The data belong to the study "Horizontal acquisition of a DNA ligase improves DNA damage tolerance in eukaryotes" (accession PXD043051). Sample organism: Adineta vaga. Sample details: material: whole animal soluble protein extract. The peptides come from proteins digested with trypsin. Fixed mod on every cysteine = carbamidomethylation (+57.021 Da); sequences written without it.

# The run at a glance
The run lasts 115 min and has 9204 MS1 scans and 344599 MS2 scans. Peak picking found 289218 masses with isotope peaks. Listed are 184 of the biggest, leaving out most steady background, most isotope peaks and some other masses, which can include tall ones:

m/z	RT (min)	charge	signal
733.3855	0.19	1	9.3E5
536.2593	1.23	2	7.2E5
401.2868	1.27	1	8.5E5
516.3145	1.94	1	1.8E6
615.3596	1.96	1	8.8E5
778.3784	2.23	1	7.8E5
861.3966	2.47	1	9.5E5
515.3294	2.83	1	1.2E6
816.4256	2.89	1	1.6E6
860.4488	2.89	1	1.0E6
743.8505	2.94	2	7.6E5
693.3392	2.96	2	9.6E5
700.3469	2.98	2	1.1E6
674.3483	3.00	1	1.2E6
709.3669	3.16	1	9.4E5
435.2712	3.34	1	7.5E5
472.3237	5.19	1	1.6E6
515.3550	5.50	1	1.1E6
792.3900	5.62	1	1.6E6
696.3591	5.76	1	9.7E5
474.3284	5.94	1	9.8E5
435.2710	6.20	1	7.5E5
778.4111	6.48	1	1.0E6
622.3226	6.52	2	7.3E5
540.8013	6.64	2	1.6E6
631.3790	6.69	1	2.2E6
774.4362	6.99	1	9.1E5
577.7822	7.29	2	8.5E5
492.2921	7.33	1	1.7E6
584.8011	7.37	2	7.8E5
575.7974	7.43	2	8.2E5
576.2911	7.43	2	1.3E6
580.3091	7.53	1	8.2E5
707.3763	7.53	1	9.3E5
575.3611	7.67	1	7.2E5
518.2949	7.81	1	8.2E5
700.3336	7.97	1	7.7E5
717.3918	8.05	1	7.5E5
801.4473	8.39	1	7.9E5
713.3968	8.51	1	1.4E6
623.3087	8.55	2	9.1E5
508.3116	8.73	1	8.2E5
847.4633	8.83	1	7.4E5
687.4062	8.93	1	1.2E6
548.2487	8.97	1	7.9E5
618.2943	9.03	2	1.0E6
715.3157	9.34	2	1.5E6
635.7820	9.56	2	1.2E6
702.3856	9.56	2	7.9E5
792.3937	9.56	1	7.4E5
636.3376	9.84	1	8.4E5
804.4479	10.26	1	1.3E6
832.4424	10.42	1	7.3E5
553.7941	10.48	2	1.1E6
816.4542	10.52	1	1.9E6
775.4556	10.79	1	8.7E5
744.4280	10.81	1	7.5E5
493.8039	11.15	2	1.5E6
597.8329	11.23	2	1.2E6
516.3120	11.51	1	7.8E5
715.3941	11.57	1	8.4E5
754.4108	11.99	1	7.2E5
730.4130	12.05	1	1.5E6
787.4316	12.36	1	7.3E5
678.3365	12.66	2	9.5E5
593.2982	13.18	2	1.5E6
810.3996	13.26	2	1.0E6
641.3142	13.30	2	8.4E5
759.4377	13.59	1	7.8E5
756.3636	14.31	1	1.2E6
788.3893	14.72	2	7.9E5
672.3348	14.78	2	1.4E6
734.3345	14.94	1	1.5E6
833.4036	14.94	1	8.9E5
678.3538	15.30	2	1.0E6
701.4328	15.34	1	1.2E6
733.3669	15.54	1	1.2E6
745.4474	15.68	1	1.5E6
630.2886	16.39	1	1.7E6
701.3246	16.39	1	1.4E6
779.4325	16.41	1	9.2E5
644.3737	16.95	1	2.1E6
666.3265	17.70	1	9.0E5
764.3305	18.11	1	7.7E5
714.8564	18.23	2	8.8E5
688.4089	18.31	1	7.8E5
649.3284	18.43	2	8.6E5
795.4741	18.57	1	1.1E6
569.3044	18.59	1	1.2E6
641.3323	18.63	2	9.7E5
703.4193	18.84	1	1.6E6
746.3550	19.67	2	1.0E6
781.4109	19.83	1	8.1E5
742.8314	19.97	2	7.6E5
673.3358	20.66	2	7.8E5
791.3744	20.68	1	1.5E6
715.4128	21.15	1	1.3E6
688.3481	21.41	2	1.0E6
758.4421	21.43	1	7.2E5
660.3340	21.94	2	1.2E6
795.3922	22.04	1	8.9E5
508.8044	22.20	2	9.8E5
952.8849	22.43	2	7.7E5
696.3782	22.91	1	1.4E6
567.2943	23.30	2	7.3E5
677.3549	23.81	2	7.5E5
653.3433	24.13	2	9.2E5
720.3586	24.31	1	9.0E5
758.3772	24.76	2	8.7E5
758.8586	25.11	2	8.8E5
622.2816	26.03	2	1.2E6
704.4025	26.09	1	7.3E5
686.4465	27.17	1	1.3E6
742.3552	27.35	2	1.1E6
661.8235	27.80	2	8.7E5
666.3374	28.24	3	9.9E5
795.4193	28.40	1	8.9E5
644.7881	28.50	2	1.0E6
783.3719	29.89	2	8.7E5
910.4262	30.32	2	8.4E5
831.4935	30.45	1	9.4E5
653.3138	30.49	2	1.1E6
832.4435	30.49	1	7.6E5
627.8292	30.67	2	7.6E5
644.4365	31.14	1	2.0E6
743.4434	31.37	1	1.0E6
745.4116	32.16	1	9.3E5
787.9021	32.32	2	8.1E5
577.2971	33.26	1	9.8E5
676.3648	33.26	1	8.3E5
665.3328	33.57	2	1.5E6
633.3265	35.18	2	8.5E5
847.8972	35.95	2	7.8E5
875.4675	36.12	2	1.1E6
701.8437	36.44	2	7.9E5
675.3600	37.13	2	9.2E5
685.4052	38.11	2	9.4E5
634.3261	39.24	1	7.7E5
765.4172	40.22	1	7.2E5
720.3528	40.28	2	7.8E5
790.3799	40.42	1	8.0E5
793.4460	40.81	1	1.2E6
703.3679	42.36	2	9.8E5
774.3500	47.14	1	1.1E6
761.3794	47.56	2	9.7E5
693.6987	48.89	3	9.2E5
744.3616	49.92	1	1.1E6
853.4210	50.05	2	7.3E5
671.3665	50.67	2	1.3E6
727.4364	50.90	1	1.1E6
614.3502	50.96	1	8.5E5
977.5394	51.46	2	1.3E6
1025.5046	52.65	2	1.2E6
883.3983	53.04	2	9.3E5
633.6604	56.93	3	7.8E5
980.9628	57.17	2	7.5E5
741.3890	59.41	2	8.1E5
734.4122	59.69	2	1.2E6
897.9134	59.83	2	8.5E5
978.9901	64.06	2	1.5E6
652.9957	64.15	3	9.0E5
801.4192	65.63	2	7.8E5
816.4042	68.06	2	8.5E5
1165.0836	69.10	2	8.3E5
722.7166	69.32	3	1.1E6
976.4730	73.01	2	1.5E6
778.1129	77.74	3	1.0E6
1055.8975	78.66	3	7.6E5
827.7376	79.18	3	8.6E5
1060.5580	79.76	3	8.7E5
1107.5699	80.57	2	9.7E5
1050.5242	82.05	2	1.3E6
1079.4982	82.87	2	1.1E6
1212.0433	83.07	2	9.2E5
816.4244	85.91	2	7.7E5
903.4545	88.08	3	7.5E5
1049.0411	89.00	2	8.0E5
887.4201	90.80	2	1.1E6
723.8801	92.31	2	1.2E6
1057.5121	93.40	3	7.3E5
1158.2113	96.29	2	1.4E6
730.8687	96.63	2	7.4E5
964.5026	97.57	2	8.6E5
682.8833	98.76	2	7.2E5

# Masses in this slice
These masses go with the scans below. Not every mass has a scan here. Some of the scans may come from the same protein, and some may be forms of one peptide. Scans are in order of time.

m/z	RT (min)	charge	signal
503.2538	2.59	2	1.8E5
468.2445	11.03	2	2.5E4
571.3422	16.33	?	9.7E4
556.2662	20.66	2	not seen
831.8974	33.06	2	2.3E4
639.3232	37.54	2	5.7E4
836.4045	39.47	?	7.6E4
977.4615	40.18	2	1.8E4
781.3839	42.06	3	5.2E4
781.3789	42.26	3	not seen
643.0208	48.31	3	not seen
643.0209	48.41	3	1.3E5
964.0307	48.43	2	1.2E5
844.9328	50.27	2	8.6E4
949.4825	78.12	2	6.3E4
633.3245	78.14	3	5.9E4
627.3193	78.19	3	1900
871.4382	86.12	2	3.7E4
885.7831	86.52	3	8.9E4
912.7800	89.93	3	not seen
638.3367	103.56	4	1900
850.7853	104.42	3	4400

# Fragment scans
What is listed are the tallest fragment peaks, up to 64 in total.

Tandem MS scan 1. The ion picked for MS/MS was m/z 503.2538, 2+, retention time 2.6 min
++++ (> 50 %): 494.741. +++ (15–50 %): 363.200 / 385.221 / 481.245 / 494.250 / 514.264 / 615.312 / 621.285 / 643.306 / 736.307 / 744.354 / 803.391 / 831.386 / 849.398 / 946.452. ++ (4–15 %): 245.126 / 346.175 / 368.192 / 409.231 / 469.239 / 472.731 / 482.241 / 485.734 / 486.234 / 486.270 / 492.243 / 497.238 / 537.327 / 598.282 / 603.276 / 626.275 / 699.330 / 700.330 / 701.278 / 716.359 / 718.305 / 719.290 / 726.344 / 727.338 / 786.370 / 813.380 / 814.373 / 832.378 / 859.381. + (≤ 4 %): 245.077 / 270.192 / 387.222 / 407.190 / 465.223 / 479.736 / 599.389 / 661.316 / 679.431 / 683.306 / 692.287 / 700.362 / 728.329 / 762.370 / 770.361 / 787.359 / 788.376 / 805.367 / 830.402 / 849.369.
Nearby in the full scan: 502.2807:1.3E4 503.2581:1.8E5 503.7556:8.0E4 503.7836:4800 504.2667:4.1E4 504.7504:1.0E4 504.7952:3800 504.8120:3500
Interpretation: RLDEETSR
Estimated confidence: 0.99
From: Peptidase M24 domain-containing protein (XAT740_LOCUS58698, A0A816G6S3, Adineta ricciae)
Annotated peaks: [(363.200, "y3"), (492.243, "y4"), (621.285, "y5"), (736.307, "y6"), (849.398, "y7"), (270.192, "b2"), (385.221, "b3"), (514.264, "b4"), (643.306, "b5"), (744.354, "b6"), (831.386, "b7"), (245.126, "y2-17"), (346.175, "y3-17"), (603.276, "y5-18"), (718.305, "y6-18"), (719.290, "y6-17"), (832.378, "y7-17"), (368.192, "b3-17"), (497.238, "b4-17"), (626.275, "b5-17"), (726.344, "b6-18"), (813.380, "b7-18"), (407.190, "b7-18^2"), (486.270, "a4"), (615.312, "a5"), (716.359, "a6"), (803.391, "a7"), (494.250, "precursor-18^2"), (494.741, "precursor-17^2"), (245.077, "DE internal")]

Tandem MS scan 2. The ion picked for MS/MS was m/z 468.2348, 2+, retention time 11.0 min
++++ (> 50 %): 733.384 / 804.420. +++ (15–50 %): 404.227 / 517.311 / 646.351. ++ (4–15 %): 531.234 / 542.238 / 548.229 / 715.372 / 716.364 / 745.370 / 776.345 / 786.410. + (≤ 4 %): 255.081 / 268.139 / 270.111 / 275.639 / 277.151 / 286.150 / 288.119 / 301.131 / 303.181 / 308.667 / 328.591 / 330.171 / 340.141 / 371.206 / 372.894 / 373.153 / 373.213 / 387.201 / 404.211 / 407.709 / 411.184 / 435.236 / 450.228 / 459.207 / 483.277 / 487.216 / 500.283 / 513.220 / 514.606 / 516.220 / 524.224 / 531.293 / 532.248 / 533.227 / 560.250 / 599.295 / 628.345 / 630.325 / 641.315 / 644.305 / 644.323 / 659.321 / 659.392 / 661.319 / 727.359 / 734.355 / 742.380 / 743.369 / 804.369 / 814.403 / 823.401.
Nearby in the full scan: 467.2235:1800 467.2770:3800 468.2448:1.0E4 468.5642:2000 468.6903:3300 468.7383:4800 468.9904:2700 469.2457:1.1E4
Interpretation: MASEITQR
Estimated confidence: 0.99
From: Peptidase M24 domain-containing protein (XAT740_LOCUS58698, A0A816G6S3, Adineta ricciae)
Annotated peaks: [(303.181, "y2"), (404.227, "y3"), (517.311, "y4"), (646.351, "y5"), (733.384, "y6"), (804.420, "y7"), (532.248, "b5"), (286.150, "y2-17"), (387.201, "y3-17"), (500.283, "y4-17"), (628.345, "y5-18"), (715.372, "y6-18"), (716.364, "y6-17"), (786.410, "y7-18"), (270.111, "ASE-18 internal"), (288.119, "ASE internal")]

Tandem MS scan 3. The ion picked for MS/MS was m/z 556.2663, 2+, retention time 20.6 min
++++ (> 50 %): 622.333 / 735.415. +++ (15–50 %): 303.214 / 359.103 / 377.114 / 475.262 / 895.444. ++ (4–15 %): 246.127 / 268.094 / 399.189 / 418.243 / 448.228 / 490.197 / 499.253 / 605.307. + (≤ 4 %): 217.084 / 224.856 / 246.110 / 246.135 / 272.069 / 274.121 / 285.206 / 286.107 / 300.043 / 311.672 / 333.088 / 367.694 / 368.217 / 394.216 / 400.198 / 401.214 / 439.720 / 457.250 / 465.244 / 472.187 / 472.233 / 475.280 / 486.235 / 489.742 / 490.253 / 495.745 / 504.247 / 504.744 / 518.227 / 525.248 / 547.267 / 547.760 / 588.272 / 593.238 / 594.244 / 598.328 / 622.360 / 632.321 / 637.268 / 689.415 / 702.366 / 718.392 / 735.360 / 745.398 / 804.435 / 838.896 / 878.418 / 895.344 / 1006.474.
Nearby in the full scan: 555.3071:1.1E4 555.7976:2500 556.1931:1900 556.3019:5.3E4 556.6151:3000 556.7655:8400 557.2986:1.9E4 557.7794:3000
Interpretation: DTCIFGDKR
Estimated confidence: 0.99
From: Peptidase M24 domain-containing protein (XAT740_LOCUS58698, A0A816G6S3, Adineta ricciae)
Annotated peaks: [(303.214, "y2"), (418.243, "y3"), (475.262, "y4"), (622.333, "y5"), (311.672, "y5^2"), (735.415, "y6"), (368.217, "y6^2"), (895.444, "y7"), (448.228, "y7^2"), (217.084, "b2"), (377.114, "b3"), (490.197, "b4"), (637.268, "b5"), (285.206, "y2-18"), (401.214, "y3-17"), (457.250, "y4-18"), (605.307, "y5-17"), (718.392, "y6-17"), (878.418, "y7-17"), (439.720, "y7-17^2"), (489.742, "y8-18^2"), (359.103, "b3-18"), (472.187, "b4-18"), (547.267, "precursor-18^2"), (547.760, "precursor-17^2"), (246.127, "CI-28 internal"), (274.121, "CI internal")]

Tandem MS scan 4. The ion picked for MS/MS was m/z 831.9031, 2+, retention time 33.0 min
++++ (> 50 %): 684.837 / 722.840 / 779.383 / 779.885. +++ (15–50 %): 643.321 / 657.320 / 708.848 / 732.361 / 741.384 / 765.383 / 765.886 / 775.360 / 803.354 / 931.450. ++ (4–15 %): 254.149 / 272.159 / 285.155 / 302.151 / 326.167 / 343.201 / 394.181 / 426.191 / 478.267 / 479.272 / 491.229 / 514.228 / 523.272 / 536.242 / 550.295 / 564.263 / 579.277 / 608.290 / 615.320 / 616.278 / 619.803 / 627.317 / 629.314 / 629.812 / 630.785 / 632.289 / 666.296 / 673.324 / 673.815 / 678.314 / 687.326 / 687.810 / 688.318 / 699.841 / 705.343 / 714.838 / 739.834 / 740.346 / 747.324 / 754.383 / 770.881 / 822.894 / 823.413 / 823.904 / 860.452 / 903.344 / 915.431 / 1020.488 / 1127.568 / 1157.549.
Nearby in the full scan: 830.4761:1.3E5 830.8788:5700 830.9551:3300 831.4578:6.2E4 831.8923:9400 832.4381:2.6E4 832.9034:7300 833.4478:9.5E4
Interpretation: IASAYHCKPVEGMIS
Estimated confidence: 0.99
From: a variant or close relative of Peptidase M24 domain-containing protein (XAT740_LOCUS58698, A0A816G6S3, Adineta ricciae)
Annotated peaks: [(536.242, "y5"), (732.361, "y7"), (860.452, "y8"), (1020.488, "y9"), (1157.549, "y10"), (579.277, "y10^2"), (739.834, "y13^2"), (775.360, "y14^2"), (272.159, "b3"), (343.201, "b4"), (643.321, "b6"), (803.354, "b7"), (931.450, "b8"), (1127.568, "b10"), (657.320, "b12^2"), (722.840, "b13^2"), (779.383, "b14^2"), (687.326, "y12-18^2"), (687.810, "y12-17^2"), (254.149, "b3-18"), (619.803, "b11-18^2"), (822.894, "precursor-18^2"), (302.151, "GMI internal"), (426.191, "HCK internal"), (627.317, "PVEGMI internal"), (688.318, "y12-17^2 iso1"), (779.885, "b14^2 iso1")]

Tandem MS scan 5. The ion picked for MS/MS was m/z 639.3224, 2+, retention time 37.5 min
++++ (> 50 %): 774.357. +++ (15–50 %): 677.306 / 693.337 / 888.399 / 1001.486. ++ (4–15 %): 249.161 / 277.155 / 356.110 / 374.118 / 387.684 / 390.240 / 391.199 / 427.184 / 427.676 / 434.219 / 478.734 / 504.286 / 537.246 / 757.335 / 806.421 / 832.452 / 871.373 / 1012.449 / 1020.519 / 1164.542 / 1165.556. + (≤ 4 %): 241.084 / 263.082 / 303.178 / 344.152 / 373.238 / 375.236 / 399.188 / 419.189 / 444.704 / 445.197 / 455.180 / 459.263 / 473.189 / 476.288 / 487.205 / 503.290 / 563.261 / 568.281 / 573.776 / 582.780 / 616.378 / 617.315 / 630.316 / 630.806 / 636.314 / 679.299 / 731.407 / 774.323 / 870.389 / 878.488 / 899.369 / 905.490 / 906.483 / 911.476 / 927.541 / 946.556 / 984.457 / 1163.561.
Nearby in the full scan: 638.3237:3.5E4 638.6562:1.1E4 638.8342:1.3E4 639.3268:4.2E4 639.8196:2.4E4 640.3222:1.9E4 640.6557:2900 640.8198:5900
Interpretation: none found

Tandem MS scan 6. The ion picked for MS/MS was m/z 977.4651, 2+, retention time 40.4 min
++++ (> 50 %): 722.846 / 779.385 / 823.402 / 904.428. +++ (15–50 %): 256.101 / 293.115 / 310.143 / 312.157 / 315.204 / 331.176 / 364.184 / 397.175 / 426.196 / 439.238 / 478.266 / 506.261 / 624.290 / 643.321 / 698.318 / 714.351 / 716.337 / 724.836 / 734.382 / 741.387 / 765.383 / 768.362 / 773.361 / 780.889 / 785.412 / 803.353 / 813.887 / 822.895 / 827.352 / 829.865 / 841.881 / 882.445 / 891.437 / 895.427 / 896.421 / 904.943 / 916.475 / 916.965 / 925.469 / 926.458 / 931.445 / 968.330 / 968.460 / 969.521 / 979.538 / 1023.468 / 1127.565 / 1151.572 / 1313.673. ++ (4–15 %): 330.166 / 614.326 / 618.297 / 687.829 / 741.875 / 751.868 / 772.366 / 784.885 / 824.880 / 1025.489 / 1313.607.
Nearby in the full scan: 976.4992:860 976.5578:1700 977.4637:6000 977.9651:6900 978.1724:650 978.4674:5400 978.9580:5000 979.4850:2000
Compared with scan 4, the neutral mass is about 291.12 Da heavier. Recurring here: scan 4's b6, b7, b8, b10, b13^2 and b14^2. Shifted by that mass, divided by the ion's charge: that scan's y5 to 827.352 (y7 here), y7 to 1023.468 (y9 here), y8 to 1151.572 (y10 here), y10^2 to 724.836 (y12^2 here).
Interpretation: IASAYHCKPVEGMISYQ
Estimated confidence: 0.99
From: a variant or close relative of Peptidase M24 domain-containing protein (XAT740_LOCUS58698, A0A816G6S3, Adineta ricciae)
Annotated peaks: [(310.143, "y2"), (397.175, "y3"), (698.318, "y6"), (827.352, "y7"), (1023.468, "y9"), (1151.572, "y10"), (724.836, "y12^2"), (841.881, "y14^2"), (506.261, "b5"), (643.321, "b6"), (803.353, "b7"), (931.445, "b8"), (1127.565, "b10"), (1313.607, "b12"), (722.846, "b13^2"), (779.385, "b14^2"), (822.895, "b15^2"), (904.428, "b16^2"), (293.115, "y2-17"), (716.337, "y12-17^2"), (813.887, "b15-18^2"), (895.427, "b16-18^2"), (478.266, "a5"), (968.460, "precursor-18^2"), (364.184, "ISY internal"), (823.402, "b15^2 iso1")]

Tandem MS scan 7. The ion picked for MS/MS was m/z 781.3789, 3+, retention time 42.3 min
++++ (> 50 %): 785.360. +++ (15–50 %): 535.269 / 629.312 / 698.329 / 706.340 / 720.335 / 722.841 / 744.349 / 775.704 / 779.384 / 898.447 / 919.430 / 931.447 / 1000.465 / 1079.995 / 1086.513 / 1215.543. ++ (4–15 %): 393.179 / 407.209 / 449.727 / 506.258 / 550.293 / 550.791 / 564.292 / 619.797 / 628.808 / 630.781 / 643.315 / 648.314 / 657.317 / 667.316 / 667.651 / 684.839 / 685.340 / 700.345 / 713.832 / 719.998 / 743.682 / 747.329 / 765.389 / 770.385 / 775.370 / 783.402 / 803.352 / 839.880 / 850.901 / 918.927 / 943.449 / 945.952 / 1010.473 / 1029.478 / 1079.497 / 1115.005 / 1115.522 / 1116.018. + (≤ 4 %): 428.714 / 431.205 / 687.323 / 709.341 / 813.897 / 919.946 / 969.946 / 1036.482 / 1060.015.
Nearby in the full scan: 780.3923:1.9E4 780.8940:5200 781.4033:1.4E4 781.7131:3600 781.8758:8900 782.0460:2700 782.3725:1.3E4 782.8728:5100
Against scan 6, the neutral mass is about 388.20 Da heavier. Recurring here: scan 6's b5, b6, b7, b8, b13^2 and b14^2. Shifted by that mass, divided by the ion's charge: scan 6's y2 to 698.329 (y5 here), y3 to 785.360 (y6 here), y6 to 1086.513 (y9 here), y7 to 1215.543 (y10 here), y12^2 to 918.927 (y15^2 here).
Interpretation: IASAYHCKPVEGMISYQMSR(me)
Estimated confidence: 0.85
Alternative assignments: another sequence or form, probability 0.15
From: a variant or close relative of Peptidase M24 domain-containing protein (XAT740_LOCUS58698, A0A816G6S3, Adineta ricciae)
Annotated peaks: [(407.209, "y3"), (535.269, "y4"), (698.329, "y5"), (785.360, "y6"), (393.179, "y6^2"), (898.447, "y7"), (449.727, "y7^2"), (1029.478, "y8"), (1086.513, "y9"), (1215.543, "y10"), (706.340, "y12^2"), (770.385, "y13^2"), (918.927, "y15^2"), (1000.465, "y16^2"), (1079.497, "y18^2"), (719.998, "y18^3"), (1115.005, "y19^2"), (743.682, "y19^3"), (506.258, "b5"), (643.315, "b6"), (803.352, "b7"), (931.447, "b8"), (564.292, "b10^2"), (628.808, "b11^2"), (657.317, "b12^2"), (722.841, "b13^2"), (779.384, "b14^2"), (1010.473, "b9-18"), (619.797, "b11-18^2"), (648.314, "b12-18^2"), (713.832, "b13-18^2"), (813.897, "b15-18^2"), (775.370, "precursor-18^3"), (775.704, "precursor-17^3"), (919.430, "y15^2 iso1")]

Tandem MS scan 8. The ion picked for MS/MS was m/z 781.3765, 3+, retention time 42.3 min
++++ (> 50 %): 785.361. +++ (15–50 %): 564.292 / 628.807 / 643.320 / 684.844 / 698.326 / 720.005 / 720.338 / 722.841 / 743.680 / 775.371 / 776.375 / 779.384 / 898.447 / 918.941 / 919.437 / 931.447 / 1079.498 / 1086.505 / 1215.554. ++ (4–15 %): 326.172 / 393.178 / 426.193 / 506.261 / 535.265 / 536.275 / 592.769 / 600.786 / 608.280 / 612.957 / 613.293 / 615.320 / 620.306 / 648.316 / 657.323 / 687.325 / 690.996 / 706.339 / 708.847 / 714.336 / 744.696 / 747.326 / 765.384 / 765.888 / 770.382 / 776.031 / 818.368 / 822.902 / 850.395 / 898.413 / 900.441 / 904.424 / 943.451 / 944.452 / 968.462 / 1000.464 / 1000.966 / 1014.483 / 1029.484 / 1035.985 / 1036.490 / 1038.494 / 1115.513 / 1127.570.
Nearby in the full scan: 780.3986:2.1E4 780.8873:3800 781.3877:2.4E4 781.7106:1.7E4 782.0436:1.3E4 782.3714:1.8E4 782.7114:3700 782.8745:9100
The same precursor as scan 7 and at about the same time. The peaks in common include that scan's y10, y12^2, y13^2, y15^2, y16^2, y18^2, y18^3 and y19^3.
Interpretation: IASAYHCKPVEGMISYQMSR(me)
Estimated confidence: 0.85
Alternative assignments: another sequence or form, probability 0.15
From: a variant or close relative of Peptidase M24 domain-containing protein (XAT740_LOCUS58698, A0A816G6S3, Adineta ricciae)
Annotated peaks: [(535.265, "y4"), (698.326, "y5"), (785.361, "y6"), (393.178, "y6^2"), (898.447, "y7"), (1029.484, "y8"), (1086.505, "y9"), (1215.554, "y10"), (608.280, "y10^2"), (706.339, "y12^2"), (770.382, "y13^2"), (850.395, "y14^2"), (918.941, "y15^2"), (1000.464, "y16^2"), (1035.985, "y17^2"), (690.996, "y17^3"), (1079.498, "y18^2"), (720.005, "y18^3"), (743.680, "y19^3"), (506.261, "b5"), (643.320, "b6"), (931.447, "b8"), (1127.570, "b10"), (564.292, "b10^2"), (628.807, "b11^2"), (657.323, "b12^2"), (722.841, "b13^2"), (779.384, "b14^2"), (822.902, "b15^2"), (904.424, "b16^2"), (968.462, "b17^2"), (620.306, "b11-17^2"), (648.316, "b12-18^2"), (714.336, "b13-17^2"), (775.371, "precursor-18^3"), (326.172, "PVE internal"), (426.193, "HCK internal"), (720.338, "y18^3 iso1"), (919.437, "y15^2 iso1"), (1000.966, "y16^2 iso1"), (1036.490, "y17^2 iso1")]

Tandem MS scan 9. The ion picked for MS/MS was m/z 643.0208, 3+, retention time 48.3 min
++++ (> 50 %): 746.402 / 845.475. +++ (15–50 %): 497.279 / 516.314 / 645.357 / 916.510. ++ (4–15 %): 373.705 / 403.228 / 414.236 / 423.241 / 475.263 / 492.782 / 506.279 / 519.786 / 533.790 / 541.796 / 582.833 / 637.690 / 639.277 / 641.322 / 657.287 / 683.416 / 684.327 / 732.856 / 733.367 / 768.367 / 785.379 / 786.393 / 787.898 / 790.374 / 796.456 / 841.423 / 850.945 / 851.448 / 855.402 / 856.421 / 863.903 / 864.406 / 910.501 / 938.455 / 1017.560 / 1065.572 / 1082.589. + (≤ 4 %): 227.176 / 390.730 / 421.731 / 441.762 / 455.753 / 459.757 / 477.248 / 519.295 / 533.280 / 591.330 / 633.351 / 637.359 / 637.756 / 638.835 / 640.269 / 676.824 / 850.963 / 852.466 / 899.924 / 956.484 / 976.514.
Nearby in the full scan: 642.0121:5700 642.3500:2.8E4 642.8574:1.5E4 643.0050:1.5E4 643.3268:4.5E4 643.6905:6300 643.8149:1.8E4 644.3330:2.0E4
Interpretation: no confident match

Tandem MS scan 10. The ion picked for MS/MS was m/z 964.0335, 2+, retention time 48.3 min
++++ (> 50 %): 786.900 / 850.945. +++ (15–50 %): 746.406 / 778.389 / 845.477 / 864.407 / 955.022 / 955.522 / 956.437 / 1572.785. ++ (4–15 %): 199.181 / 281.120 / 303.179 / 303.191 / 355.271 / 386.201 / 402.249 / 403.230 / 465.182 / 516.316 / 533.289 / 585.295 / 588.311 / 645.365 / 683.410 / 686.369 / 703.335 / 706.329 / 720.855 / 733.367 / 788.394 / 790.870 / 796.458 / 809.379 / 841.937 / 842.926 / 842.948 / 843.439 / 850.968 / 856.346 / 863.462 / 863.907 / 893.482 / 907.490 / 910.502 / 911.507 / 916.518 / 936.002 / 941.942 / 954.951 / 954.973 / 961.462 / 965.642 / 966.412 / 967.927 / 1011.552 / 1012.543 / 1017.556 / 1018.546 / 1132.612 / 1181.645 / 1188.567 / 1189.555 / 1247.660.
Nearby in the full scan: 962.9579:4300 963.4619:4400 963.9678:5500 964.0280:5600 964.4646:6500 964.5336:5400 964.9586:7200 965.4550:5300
Interpretation: LVK(me)PTENNTAVTEVID(me)R
Estimated confidence: 0.40
Alternative assignments: LVK(me)PTENNTAVTE(me)VIDR, probability 0.25; another sequence or form, probability 0.35
Same sequence; the site is what is uncertain.
From: Peptidase M24 domain-containing protein (XAT740_LOCUS58698, A0A816G6S3, Adineta ricciae), if the peptide is right
Annotated peaks (first sequence): [(516.316, "y4"), (645.365, "y5"), (746.406, "y6"), (845.477, "y7"), (916.518, "y8"), (1017.556, "y9"), (1572.785, "y14"), (786.900, "y14^2"), (907.490, "y16^2"), (355.271, "b3"), (796.458, "b7"), (910.502, "b8"), (1011.552, "b9"), (1181.645, "b11"), (778.389, "y14-17^2"), (893.482, "b8-17"), (533.289, "b10-17^2"), (955.022, "precursor-18^2"), (955.522, "precursor-17^2"), (386.201, "NTAV internal")]

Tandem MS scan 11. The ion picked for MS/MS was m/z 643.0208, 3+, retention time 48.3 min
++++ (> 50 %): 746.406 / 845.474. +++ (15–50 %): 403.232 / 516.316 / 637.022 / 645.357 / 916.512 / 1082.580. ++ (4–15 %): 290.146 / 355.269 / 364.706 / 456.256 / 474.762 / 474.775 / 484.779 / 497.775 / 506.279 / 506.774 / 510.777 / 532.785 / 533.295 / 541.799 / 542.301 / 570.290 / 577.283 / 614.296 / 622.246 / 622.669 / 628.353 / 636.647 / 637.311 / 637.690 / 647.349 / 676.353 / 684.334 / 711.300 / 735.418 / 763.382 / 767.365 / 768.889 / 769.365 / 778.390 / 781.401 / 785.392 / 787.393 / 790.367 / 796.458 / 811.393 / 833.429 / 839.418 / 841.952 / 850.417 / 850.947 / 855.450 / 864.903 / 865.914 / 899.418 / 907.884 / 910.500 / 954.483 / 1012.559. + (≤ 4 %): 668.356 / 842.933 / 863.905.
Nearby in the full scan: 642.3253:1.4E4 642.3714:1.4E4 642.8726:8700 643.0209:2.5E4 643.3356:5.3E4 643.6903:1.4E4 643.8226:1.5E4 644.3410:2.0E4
Interpretation: LVKPTE(me)NNTAVTE(me)VIDR
Estimated confidence: 0.25
Alternative assignments: LVK(me)PTENNTAVTE(me)VIDR, probability 0.25; LVKPTE(me)NNTAVTEVID(me)R, probability 0.15; LVK(me)PTENNTAVTEVID(me)R, probability 0.15; another sequence or form, probability 0.20
Same sequence; the site is what is uncertain.
From: Peptidase M24 domain-containing protein (XAT740_LOCUS58698, A0A816G6S3, Adineta ricciae), if the peptide is right
Annotated peaks (first sequence): [(290.146, "y2"), (403.232, "y3"), (645.357, "y5"), (746.406, "y6"), (845.474, "y7"), (916.512, "y8"), (796.458, "b7"), (910.500, "b8"), (506.279, "b9^2"), (1082.580, "b10"), (541.799, "b10^2"), (785.392, "y14-17^2"), (637.022, "precursor-18^3"), (542.301, "b10^2 iso1")]

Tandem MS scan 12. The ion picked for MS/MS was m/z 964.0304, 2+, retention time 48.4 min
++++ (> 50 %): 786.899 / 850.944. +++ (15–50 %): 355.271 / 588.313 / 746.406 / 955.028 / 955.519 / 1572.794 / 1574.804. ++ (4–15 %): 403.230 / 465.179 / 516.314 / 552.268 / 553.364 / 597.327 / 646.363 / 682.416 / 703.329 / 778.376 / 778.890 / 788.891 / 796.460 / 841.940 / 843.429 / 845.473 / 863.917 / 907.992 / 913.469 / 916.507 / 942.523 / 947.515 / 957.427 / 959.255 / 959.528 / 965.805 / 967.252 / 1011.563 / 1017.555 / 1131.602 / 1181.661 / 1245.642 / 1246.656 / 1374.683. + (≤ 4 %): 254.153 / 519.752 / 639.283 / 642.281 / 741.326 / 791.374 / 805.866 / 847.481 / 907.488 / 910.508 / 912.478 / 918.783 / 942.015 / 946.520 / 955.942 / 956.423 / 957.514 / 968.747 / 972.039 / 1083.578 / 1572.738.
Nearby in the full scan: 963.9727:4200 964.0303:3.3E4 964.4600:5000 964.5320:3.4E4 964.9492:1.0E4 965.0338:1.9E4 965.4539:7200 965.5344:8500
Interpretation: not identified

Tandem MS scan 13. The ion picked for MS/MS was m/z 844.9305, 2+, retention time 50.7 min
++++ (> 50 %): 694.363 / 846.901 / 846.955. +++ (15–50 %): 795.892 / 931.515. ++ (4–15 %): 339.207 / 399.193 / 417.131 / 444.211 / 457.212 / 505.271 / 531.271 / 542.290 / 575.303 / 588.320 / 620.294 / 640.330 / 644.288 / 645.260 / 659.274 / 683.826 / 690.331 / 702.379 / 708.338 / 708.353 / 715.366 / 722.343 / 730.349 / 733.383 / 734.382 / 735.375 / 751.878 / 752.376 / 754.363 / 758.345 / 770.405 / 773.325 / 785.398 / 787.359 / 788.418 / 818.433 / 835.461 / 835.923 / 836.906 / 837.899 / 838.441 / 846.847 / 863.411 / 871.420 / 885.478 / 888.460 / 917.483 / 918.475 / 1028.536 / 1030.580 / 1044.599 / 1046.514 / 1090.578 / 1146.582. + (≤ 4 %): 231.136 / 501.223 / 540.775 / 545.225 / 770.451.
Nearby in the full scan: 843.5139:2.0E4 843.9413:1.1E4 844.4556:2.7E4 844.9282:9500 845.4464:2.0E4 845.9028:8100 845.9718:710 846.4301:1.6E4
Interpretation: VSDPDMILKDDDVVK
Estimated confidence: 0.99
From: Peptidase M24 domain-containing protein (XAT740_LOCUS58698, A0A816G6S3, Adineta ricciae)
Annotated peaks: [(575.303, "y5"), (690.331, "y6"), (818.433, "y7"), (931.515, "y8"), (1044.599, "y9"), (588.320, "y10^2"), (694.363, "y12^2"), (751.878, "y13^2"), (399.193, "b4"), (645.260, "b6"), (758.345, "b7"), (871.420, "b8"), (722.343, "b13^2"), (730.349, "a7"), (835.923, "precursor-18^2"), (457.212, "PDMI internal")]

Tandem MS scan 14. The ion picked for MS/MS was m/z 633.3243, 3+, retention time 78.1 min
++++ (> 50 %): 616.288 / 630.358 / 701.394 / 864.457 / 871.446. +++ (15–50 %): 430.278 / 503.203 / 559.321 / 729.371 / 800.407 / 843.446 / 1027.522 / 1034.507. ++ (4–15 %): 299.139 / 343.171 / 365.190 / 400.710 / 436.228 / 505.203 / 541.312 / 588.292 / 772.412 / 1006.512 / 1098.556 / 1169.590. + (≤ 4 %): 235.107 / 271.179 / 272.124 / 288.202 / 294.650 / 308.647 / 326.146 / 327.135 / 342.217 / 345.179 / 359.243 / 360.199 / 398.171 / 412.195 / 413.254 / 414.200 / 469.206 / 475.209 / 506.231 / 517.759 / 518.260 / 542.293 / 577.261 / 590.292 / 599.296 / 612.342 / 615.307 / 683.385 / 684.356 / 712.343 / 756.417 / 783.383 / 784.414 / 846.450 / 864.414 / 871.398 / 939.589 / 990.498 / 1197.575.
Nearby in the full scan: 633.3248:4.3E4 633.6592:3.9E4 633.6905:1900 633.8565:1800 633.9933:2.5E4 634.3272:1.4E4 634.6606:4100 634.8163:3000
Interpretation: RADCILAAYYAAEAALR
Estimated confidence: 0.99
From: Peptidase M24 domain-containing protein (XAT740_LOCUS58698, A0A816G6S3, Adineta ricciae)
Annotated peaks: [(288.202, "y2"), (359.243, "y3"), (430.278, "y4"), (559.321, "y5"), (630.358, "y6"), (701.394, "y7"), (864.457, "y8"), (1027.522, "y9"), (1098.556, "y10"), (1169.590, "y11"), (343.171, "b3"), (503.203, "b4"), (616.288, "b5"), (308.647, "b5^2"), (729.371, "b6"), (365.190, "b6^2"), (800.407, "b7"), (400.710, "b7^2"), (871.446, "b8"), (436.228, "b8^2"), (1034.507, "b9"), (517.759, "b9^2"), (1197.575, "b10"), (599.296, "b10^2"), (271.179, "y2-17"), (342.217, "y3-17"), (413.254, "y4-17"), (541.312, "y5-18"), (542.293, "y5-17"), (612.342, "y6-18"), (683.385, "y7-18"), (846.450, "y8-18"), (326.146, "b3-17"), (712.343, "b6-17"), (783.383, "b7-17"), (475.209, "a4"), (588.292, "a5"), (772.412, "a7"), (843.446, "a8"), (1006.512, "a9"), (235.107, "AY internal"), (272.124, "AAE internal"), (299.139, "YY-28 internal"), (327.135, "YY internal"), (398.171, "AYY internal"), (469.206, "AAYY internal"), (518.260, "b9^2 iso1")]

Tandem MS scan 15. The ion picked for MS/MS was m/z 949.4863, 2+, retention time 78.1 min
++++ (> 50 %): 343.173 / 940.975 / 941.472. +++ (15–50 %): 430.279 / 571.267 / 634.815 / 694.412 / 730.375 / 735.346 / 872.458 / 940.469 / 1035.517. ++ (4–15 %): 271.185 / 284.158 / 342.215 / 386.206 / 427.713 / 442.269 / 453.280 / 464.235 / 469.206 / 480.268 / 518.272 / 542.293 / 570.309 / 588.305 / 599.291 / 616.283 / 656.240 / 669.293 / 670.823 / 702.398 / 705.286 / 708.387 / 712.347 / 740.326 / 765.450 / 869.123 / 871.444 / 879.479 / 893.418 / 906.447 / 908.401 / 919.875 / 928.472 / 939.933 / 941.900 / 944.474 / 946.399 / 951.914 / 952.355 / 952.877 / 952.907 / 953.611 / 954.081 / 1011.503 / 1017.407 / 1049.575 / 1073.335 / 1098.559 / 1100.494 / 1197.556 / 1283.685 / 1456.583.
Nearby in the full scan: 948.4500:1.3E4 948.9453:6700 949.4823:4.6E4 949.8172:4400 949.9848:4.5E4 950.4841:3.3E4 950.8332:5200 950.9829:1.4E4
Same neutral mass as scan 14, in a different charge state and at about the same time. Recurring here: scan 14's b3, b5, b8, b10, b10^2, y4 and y10.
Interpretation: RADCILAAYYAAEAALR
Estimated confidence: 0.90
From: Peptidase M24 domain-containing protein (XAT740_LOCUS58698, A0A816G6S3, Adineta ricciae)
Annotated peaks: [(430.279, "y4"), (1098.559, "y10"), (343.173, "b3"), (616.283, "b5"), (871.444, "b8"), (1197.556, "b10"), (599.291, "b10^2"), (634.815, "b11^2"), (342.215, "y3-17"), (542.293, "y5-17"), (712.347, "b6-17"), (427.713, "b8-17^2"), (940.469, "precursor-18^2"), (940.975, "precursor-17^2"), (469.206, "AAYY internal"), (941.472, "precursor-17^2 iso1")]

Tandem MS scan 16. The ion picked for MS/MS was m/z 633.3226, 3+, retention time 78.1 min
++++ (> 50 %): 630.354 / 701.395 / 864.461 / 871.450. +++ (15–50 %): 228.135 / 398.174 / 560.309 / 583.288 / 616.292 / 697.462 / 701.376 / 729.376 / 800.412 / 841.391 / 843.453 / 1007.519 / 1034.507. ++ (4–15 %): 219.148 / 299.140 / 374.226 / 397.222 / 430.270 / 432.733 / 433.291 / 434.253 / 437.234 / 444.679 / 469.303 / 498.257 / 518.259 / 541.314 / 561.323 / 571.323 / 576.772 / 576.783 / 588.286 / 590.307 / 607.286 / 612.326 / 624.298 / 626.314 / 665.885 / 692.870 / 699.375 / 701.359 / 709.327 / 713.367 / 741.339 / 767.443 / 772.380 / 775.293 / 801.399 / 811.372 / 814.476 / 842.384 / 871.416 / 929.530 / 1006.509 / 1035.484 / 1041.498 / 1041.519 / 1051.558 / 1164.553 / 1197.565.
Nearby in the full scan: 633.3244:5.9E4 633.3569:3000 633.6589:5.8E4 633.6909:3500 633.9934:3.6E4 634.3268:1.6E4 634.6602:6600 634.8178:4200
The same precursor as scan 14 and at about the same time. Recurring here: scan 14's b7, b8, b9, b10, y4, y6, y7 and y8.
Interpretation: RADCILAAYYAAEAALR
Estimated confidence: 0.99
From: Peptidase M24 domain-containing protein (XAT740_LOCUS58698, A0A816G6S3, Adineta ricciae)
Annotated peaks: [(430.270, "y4"), (630.354, "y6"), (701.395, "y7"), (864.461, "y8"), (432.733, "y8^2"), (871.416, "y16^2"), (616.292, "b5"), (729.376, "b6"), (800.412, "b7"), (871.450, "b8"), (1034.507, "b9"), (1197.565, "b10"), (541.314, "y5-18"), (576.783, "y11-17^2"), (701.376, "a6"), (843.453, "a8"), (1006.509, "a9"), (398.174, "AYY internal")]

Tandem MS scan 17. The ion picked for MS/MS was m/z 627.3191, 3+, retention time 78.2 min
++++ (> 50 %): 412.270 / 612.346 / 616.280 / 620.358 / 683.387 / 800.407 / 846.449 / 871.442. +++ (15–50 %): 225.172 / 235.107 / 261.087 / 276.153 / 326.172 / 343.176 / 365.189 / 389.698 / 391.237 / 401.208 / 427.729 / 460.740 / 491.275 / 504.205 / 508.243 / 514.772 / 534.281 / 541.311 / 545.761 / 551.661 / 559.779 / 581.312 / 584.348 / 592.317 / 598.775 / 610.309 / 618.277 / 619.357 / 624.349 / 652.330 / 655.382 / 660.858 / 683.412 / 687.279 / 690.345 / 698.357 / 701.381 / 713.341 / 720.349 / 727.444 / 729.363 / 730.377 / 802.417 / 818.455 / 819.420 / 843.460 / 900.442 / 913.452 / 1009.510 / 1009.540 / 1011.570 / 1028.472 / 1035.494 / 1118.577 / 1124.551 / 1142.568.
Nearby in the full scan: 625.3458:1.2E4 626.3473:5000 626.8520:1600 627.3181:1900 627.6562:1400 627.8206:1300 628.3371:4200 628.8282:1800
Interpretation: RADCILAAYYAAE(-h2o)AALR
Estimated confidence: 0.35
Alternative assignments: another sequence or form, probability 0.65
From: Peptidase M24 domain-containing protein (XAT740_LOCUS58698, A0A816G6S3, Adineta ricciae), if the peptide is right
Annotated peaks: [(541.311, "y5"), (612.346, "y6"), (683.387, "y7"), (846.449, "y8"), (1009.510, "y9"), (343.176, "b3"), (616.280, "b5"), (729.363, "b6"), (365.189, "b6^2"), (800.407, "b7"), (871.442, "b8"), (701.381, "a6")]

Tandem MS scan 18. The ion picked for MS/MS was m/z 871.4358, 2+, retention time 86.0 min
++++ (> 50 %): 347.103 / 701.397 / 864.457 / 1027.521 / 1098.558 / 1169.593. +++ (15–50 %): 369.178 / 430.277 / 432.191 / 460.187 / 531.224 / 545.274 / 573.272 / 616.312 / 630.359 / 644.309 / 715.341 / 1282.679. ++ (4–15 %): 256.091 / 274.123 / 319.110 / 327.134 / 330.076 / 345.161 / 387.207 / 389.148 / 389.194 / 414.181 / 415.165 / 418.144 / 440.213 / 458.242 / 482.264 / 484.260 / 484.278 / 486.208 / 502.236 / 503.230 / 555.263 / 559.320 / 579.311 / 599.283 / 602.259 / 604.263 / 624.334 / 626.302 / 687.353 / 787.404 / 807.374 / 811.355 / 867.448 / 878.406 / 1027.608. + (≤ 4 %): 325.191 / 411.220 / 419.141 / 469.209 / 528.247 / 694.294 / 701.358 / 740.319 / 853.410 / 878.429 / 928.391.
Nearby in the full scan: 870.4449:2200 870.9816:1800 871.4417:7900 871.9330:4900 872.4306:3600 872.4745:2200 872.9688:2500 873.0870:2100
Compared with scan 16, the neutral mass is about 156.09 Da lighter. Shared peaks include scan 16's y4, y6, y7 and y8. Shifted by that mass: that scan's b7 to 644.309 (b6 here), b9 to 878.406 (b8 here).
Interpretation: ADCILAAYYAAEAALR
Estimated confidence: 0.99
From: Peptidase M24 domain-containing protein (XAT740_LOCUS58698, A0A816G6S3, Adineta ricciae)
Annotated peaks: [(430.277, "y4"), (559.320, "y5"), (630.359, "y6"), (701.397, "y7"), (864.457, "y8"), (1027.521, "y9"), (1098.558, "y10"), (1169.593, "y11"), (1282.679, "y12"), (347.103, "b3"), (460.187, "b4"), (573.272, "b5"), (644.309, "b6"), (715.341, "b7"), (878.406, "b8"), (555.263, "b5-18"), (626.302, "b6-18"), (319.110, "a3"), (432.191, "a4"), (545.274, "a5"), (616.312, "a6"), (687.353, "a7"), (274.123, "CI internal"), (327.134, "YY internal"), (387.207, "CIL internal"), (389.148, "DCI internal"), (458.242, "CILA internal"), (469.209, "AAYY internal"), (502.236, "DCIL internal")]

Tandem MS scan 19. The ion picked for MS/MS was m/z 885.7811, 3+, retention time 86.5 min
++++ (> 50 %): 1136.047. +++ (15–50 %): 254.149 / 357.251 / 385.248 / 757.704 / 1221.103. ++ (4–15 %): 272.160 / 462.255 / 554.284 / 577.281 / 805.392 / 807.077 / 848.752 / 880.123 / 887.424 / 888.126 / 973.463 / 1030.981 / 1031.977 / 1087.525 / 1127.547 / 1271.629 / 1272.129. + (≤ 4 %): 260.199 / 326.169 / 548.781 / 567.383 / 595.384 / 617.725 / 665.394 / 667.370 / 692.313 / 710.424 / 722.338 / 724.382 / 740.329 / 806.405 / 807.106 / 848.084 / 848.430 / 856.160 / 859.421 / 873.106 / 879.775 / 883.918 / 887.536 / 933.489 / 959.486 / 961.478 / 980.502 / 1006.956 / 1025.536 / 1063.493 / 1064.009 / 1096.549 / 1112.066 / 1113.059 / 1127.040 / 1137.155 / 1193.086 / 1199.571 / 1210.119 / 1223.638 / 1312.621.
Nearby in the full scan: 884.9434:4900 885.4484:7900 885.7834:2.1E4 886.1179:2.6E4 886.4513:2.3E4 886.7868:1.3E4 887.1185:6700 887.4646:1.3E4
Interpretation: no confident match

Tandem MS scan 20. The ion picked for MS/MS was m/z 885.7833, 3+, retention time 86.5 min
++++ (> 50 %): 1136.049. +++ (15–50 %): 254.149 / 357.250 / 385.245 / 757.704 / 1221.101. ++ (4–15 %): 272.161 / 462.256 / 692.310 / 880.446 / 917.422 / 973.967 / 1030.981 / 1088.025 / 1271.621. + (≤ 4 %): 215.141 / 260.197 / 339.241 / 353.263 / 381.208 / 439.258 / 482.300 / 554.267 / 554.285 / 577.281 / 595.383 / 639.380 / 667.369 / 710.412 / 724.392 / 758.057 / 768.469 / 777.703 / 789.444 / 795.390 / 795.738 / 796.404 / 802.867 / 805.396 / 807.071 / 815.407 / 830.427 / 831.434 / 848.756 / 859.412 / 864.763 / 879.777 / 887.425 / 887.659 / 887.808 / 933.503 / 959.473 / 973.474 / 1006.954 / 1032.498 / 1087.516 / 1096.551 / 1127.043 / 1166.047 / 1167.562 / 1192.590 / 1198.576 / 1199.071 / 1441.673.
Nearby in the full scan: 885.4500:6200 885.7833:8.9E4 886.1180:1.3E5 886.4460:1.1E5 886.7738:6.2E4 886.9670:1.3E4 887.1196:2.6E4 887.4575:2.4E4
Interpretation: no peptide assigned

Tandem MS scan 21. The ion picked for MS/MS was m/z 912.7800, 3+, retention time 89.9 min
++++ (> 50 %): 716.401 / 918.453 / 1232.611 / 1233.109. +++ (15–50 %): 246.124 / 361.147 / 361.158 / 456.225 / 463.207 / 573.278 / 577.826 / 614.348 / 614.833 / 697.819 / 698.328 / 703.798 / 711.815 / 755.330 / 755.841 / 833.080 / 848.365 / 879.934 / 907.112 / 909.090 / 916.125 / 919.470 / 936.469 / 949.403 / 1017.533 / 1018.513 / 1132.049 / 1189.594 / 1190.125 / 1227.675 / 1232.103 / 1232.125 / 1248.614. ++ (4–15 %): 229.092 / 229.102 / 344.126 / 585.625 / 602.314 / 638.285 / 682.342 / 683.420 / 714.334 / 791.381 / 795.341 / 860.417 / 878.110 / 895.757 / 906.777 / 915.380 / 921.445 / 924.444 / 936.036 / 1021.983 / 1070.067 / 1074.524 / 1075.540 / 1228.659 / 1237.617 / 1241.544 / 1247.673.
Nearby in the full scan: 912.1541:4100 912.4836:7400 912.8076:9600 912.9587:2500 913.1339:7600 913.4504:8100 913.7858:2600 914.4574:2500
Interpretation: CLSINNYICHFSPLVSDPDMILK
Estimated confidence: 0.99
From: a variant or close relative of Peptidase M24 domain-containing protein (XAT740_LOCUS58698, A0A816G6S3, Adineta ricciae)
Annotated peaks: [(716.401, "y6"), (918.453, "y8"), (1017.533, "y9"), (1227.675, "y11"), (614.348, "y11^2"), (879.934, "y15^2"), (936.469, "y16^2"), (1132.049, "y19^2"), (1232.103, "y21^2"), (361.158, "b3"), (638.285, "b10^2"), (711.815, "b11^2"), (755.330, "b12^2"), (860.417, "b14^2"), (602.314, "y5-17"), (456.225, "b4-18"), (848.365, "b7-17"), (795.341, "b13-17^2"), (246.124, "a2"), (906.777, "precursor-18^3"), (907.112, "precursor-17^3"), (229.092, "NN internal"), (344.126, "PDM internal")]

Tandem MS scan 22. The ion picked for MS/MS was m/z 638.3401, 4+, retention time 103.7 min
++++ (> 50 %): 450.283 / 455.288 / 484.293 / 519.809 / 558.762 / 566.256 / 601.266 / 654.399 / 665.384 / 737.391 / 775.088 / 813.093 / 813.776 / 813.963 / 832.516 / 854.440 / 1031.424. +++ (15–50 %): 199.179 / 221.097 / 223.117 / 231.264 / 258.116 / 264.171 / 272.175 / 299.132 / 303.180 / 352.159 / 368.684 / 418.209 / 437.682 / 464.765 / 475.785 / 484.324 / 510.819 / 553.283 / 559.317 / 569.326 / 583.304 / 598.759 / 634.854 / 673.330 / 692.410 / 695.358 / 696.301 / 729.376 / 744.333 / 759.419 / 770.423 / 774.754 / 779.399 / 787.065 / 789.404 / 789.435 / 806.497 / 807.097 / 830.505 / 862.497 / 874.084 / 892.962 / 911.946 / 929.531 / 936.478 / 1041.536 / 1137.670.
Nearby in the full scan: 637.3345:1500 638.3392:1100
Interpretation: IDLGCHIDGYVAVVAHTLIVGATR
Estimated confidence: 0.90
From: Peptidase M24 domain-containing protein (XAT740_LOCUS58698, A0A816G6S3, Adineta ricciae)
Annotated peaks: [(830.505, "y8"), (484.293, "y9^2"), (519.809, "y10^2"), (1137.670, "y11"), (654.399, "y13^2"), (813.963, "y16^2"), (774.754, "y22^3"), (813.093, "y23^3"), (696.301, "b6"), (775.088, "y22^3 iso1")]

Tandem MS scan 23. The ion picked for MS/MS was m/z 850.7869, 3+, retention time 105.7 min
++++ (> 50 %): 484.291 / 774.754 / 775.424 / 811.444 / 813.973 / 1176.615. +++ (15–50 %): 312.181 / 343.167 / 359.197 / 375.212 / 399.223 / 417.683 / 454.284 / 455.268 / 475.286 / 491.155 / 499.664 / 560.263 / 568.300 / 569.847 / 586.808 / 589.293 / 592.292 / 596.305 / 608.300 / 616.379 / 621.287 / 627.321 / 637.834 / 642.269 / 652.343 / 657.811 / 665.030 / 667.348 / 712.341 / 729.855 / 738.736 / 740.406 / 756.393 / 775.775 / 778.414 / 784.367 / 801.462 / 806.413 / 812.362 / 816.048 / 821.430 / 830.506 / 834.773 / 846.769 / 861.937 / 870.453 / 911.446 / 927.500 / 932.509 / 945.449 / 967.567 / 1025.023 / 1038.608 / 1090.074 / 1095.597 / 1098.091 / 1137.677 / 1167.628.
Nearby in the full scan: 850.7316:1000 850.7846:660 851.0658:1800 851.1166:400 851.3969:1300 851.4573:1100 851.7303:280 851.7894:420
Same neutral mass as scan 22, in a different charge state, but 2 min later. Shared peaks include that scan's y8, y9^2, y11, y16^2 and y22^3.
Interpretation: IDLGCHIDGYVAVVAHTLIVGATR
Estimated confidence: 0.90
From: Peptidase M24 domain-containing protein (XAT740_LOCUS58698, A0A816G6S3, Adineta ricciae)
Annotated peaks: [(616.379, "y6"), (830.506, "y8"), (967.567, "y9"), (484.291, "y9^2"), (1038.608, "y10"), (1137.677, "y11"), (813.973, "y16^2"), (774.754, "y22^3"), (399.223, "b4"), (657.811, "b12^2"), (911.446, "b17^2"), (475.286, "y9-18^2")]

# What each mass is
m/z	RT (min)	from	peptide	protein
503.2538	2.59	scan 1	RLDEETSR	Peptidase M24 domain-containing protein (A0A816G6S3)
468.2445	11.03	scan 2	MASEITQR	Peptidase M24 domain-containing protein (A0A816G6S3)
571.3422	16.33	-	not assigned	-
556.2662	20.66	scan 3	DTCIFGDKR	Peptidase M24 domain-containing protein (A0A816G6S3)
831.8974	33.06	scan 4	IASAYHCKPVEGMIS	a variant or close relative of Peptidase M24 domain-containing protein (A0A816G6S3)
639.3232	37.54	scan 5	not assigned	-
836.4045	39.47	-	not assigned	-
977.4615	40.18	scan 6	IASAYHCKPVEGMISYQ	a variant or close relative of Peptidase M24 domain-containing protein (A0A816G6S3)
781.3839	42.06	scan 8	IASAYHCKPVEGMISYQMSR(me)	a variant or close relative of Peptidase M24 domain-containing protein (A0A816G6S3)
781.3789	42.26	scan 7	IASAYHCKPVEGMISYQMSR(me)	a variant or close relative of Peptidase M24 domain-containing protein (A0A816G6S3)
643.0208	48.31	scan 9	not assigned	-
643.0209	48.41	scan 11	LVKPTE(me)NNTAVTE(me)VIDR (only a guess)	Peptidase M24 domain-containing protein (A0A816G6S3), if the peptide is right
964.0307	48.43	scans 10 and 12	LVK(me)PTENNTAVTEVID(me)R (only a guess)	Peptidase M24 domain-containing protein (A0A816G6S3), if the peptide is right
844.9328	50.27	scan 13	VSDPDMILKDDDVVK	Peptidase M24 domain-containing protein (A0A816G6S3)
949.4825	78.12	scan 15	RADCILAAYYAAEAALR	Peptidase M24 domain-containing protein (A0A816G6S3)
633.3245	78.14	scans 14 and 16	RADCILAAYYAAEAALR	Peptidase M24 domain-containing protein (A0A816G6S3)
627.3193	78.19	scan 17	RADCILAAYYAAE(-h2o)AALR (only a guess)	Peptidase M24 domain-containing protein (A0A816G6S3), if the peptide is right
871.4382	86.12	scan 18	ADCILAAYYAAEAALR	Peptidase M24 domain-containing protein (A0A816G6S3)
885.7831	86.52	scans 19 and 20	not assigned	-
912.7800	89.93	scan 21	CLSINNYICHFSPLVSDPDMILK	a variant or close relative of Peptidase M24 domain-containing protein (A0A816G6S3)
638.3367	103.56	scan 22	IDLGCHIDGYVAVVAHTLIVGATR	Peptidase M24 domain-containing protein (A0A816G6S3)
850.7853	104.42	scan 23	IDLGCHIDGYVAVVAHTLIVGATR	Peptidase M24 domain-containing protein (A0A816G6S3)

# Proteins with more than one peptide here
- Scans 1, 2, 3, 4, 6, 7, 8, 13, 14, 15, 16, 18, 21, 22 and 23: 11 peptides of Peptidase M24 domain-containing protein (XAT740_LOCUS58698, A0A816G6S3, Adineta ricciae) or of its close relatives. Scans 10, 11 and 17 may belong here too.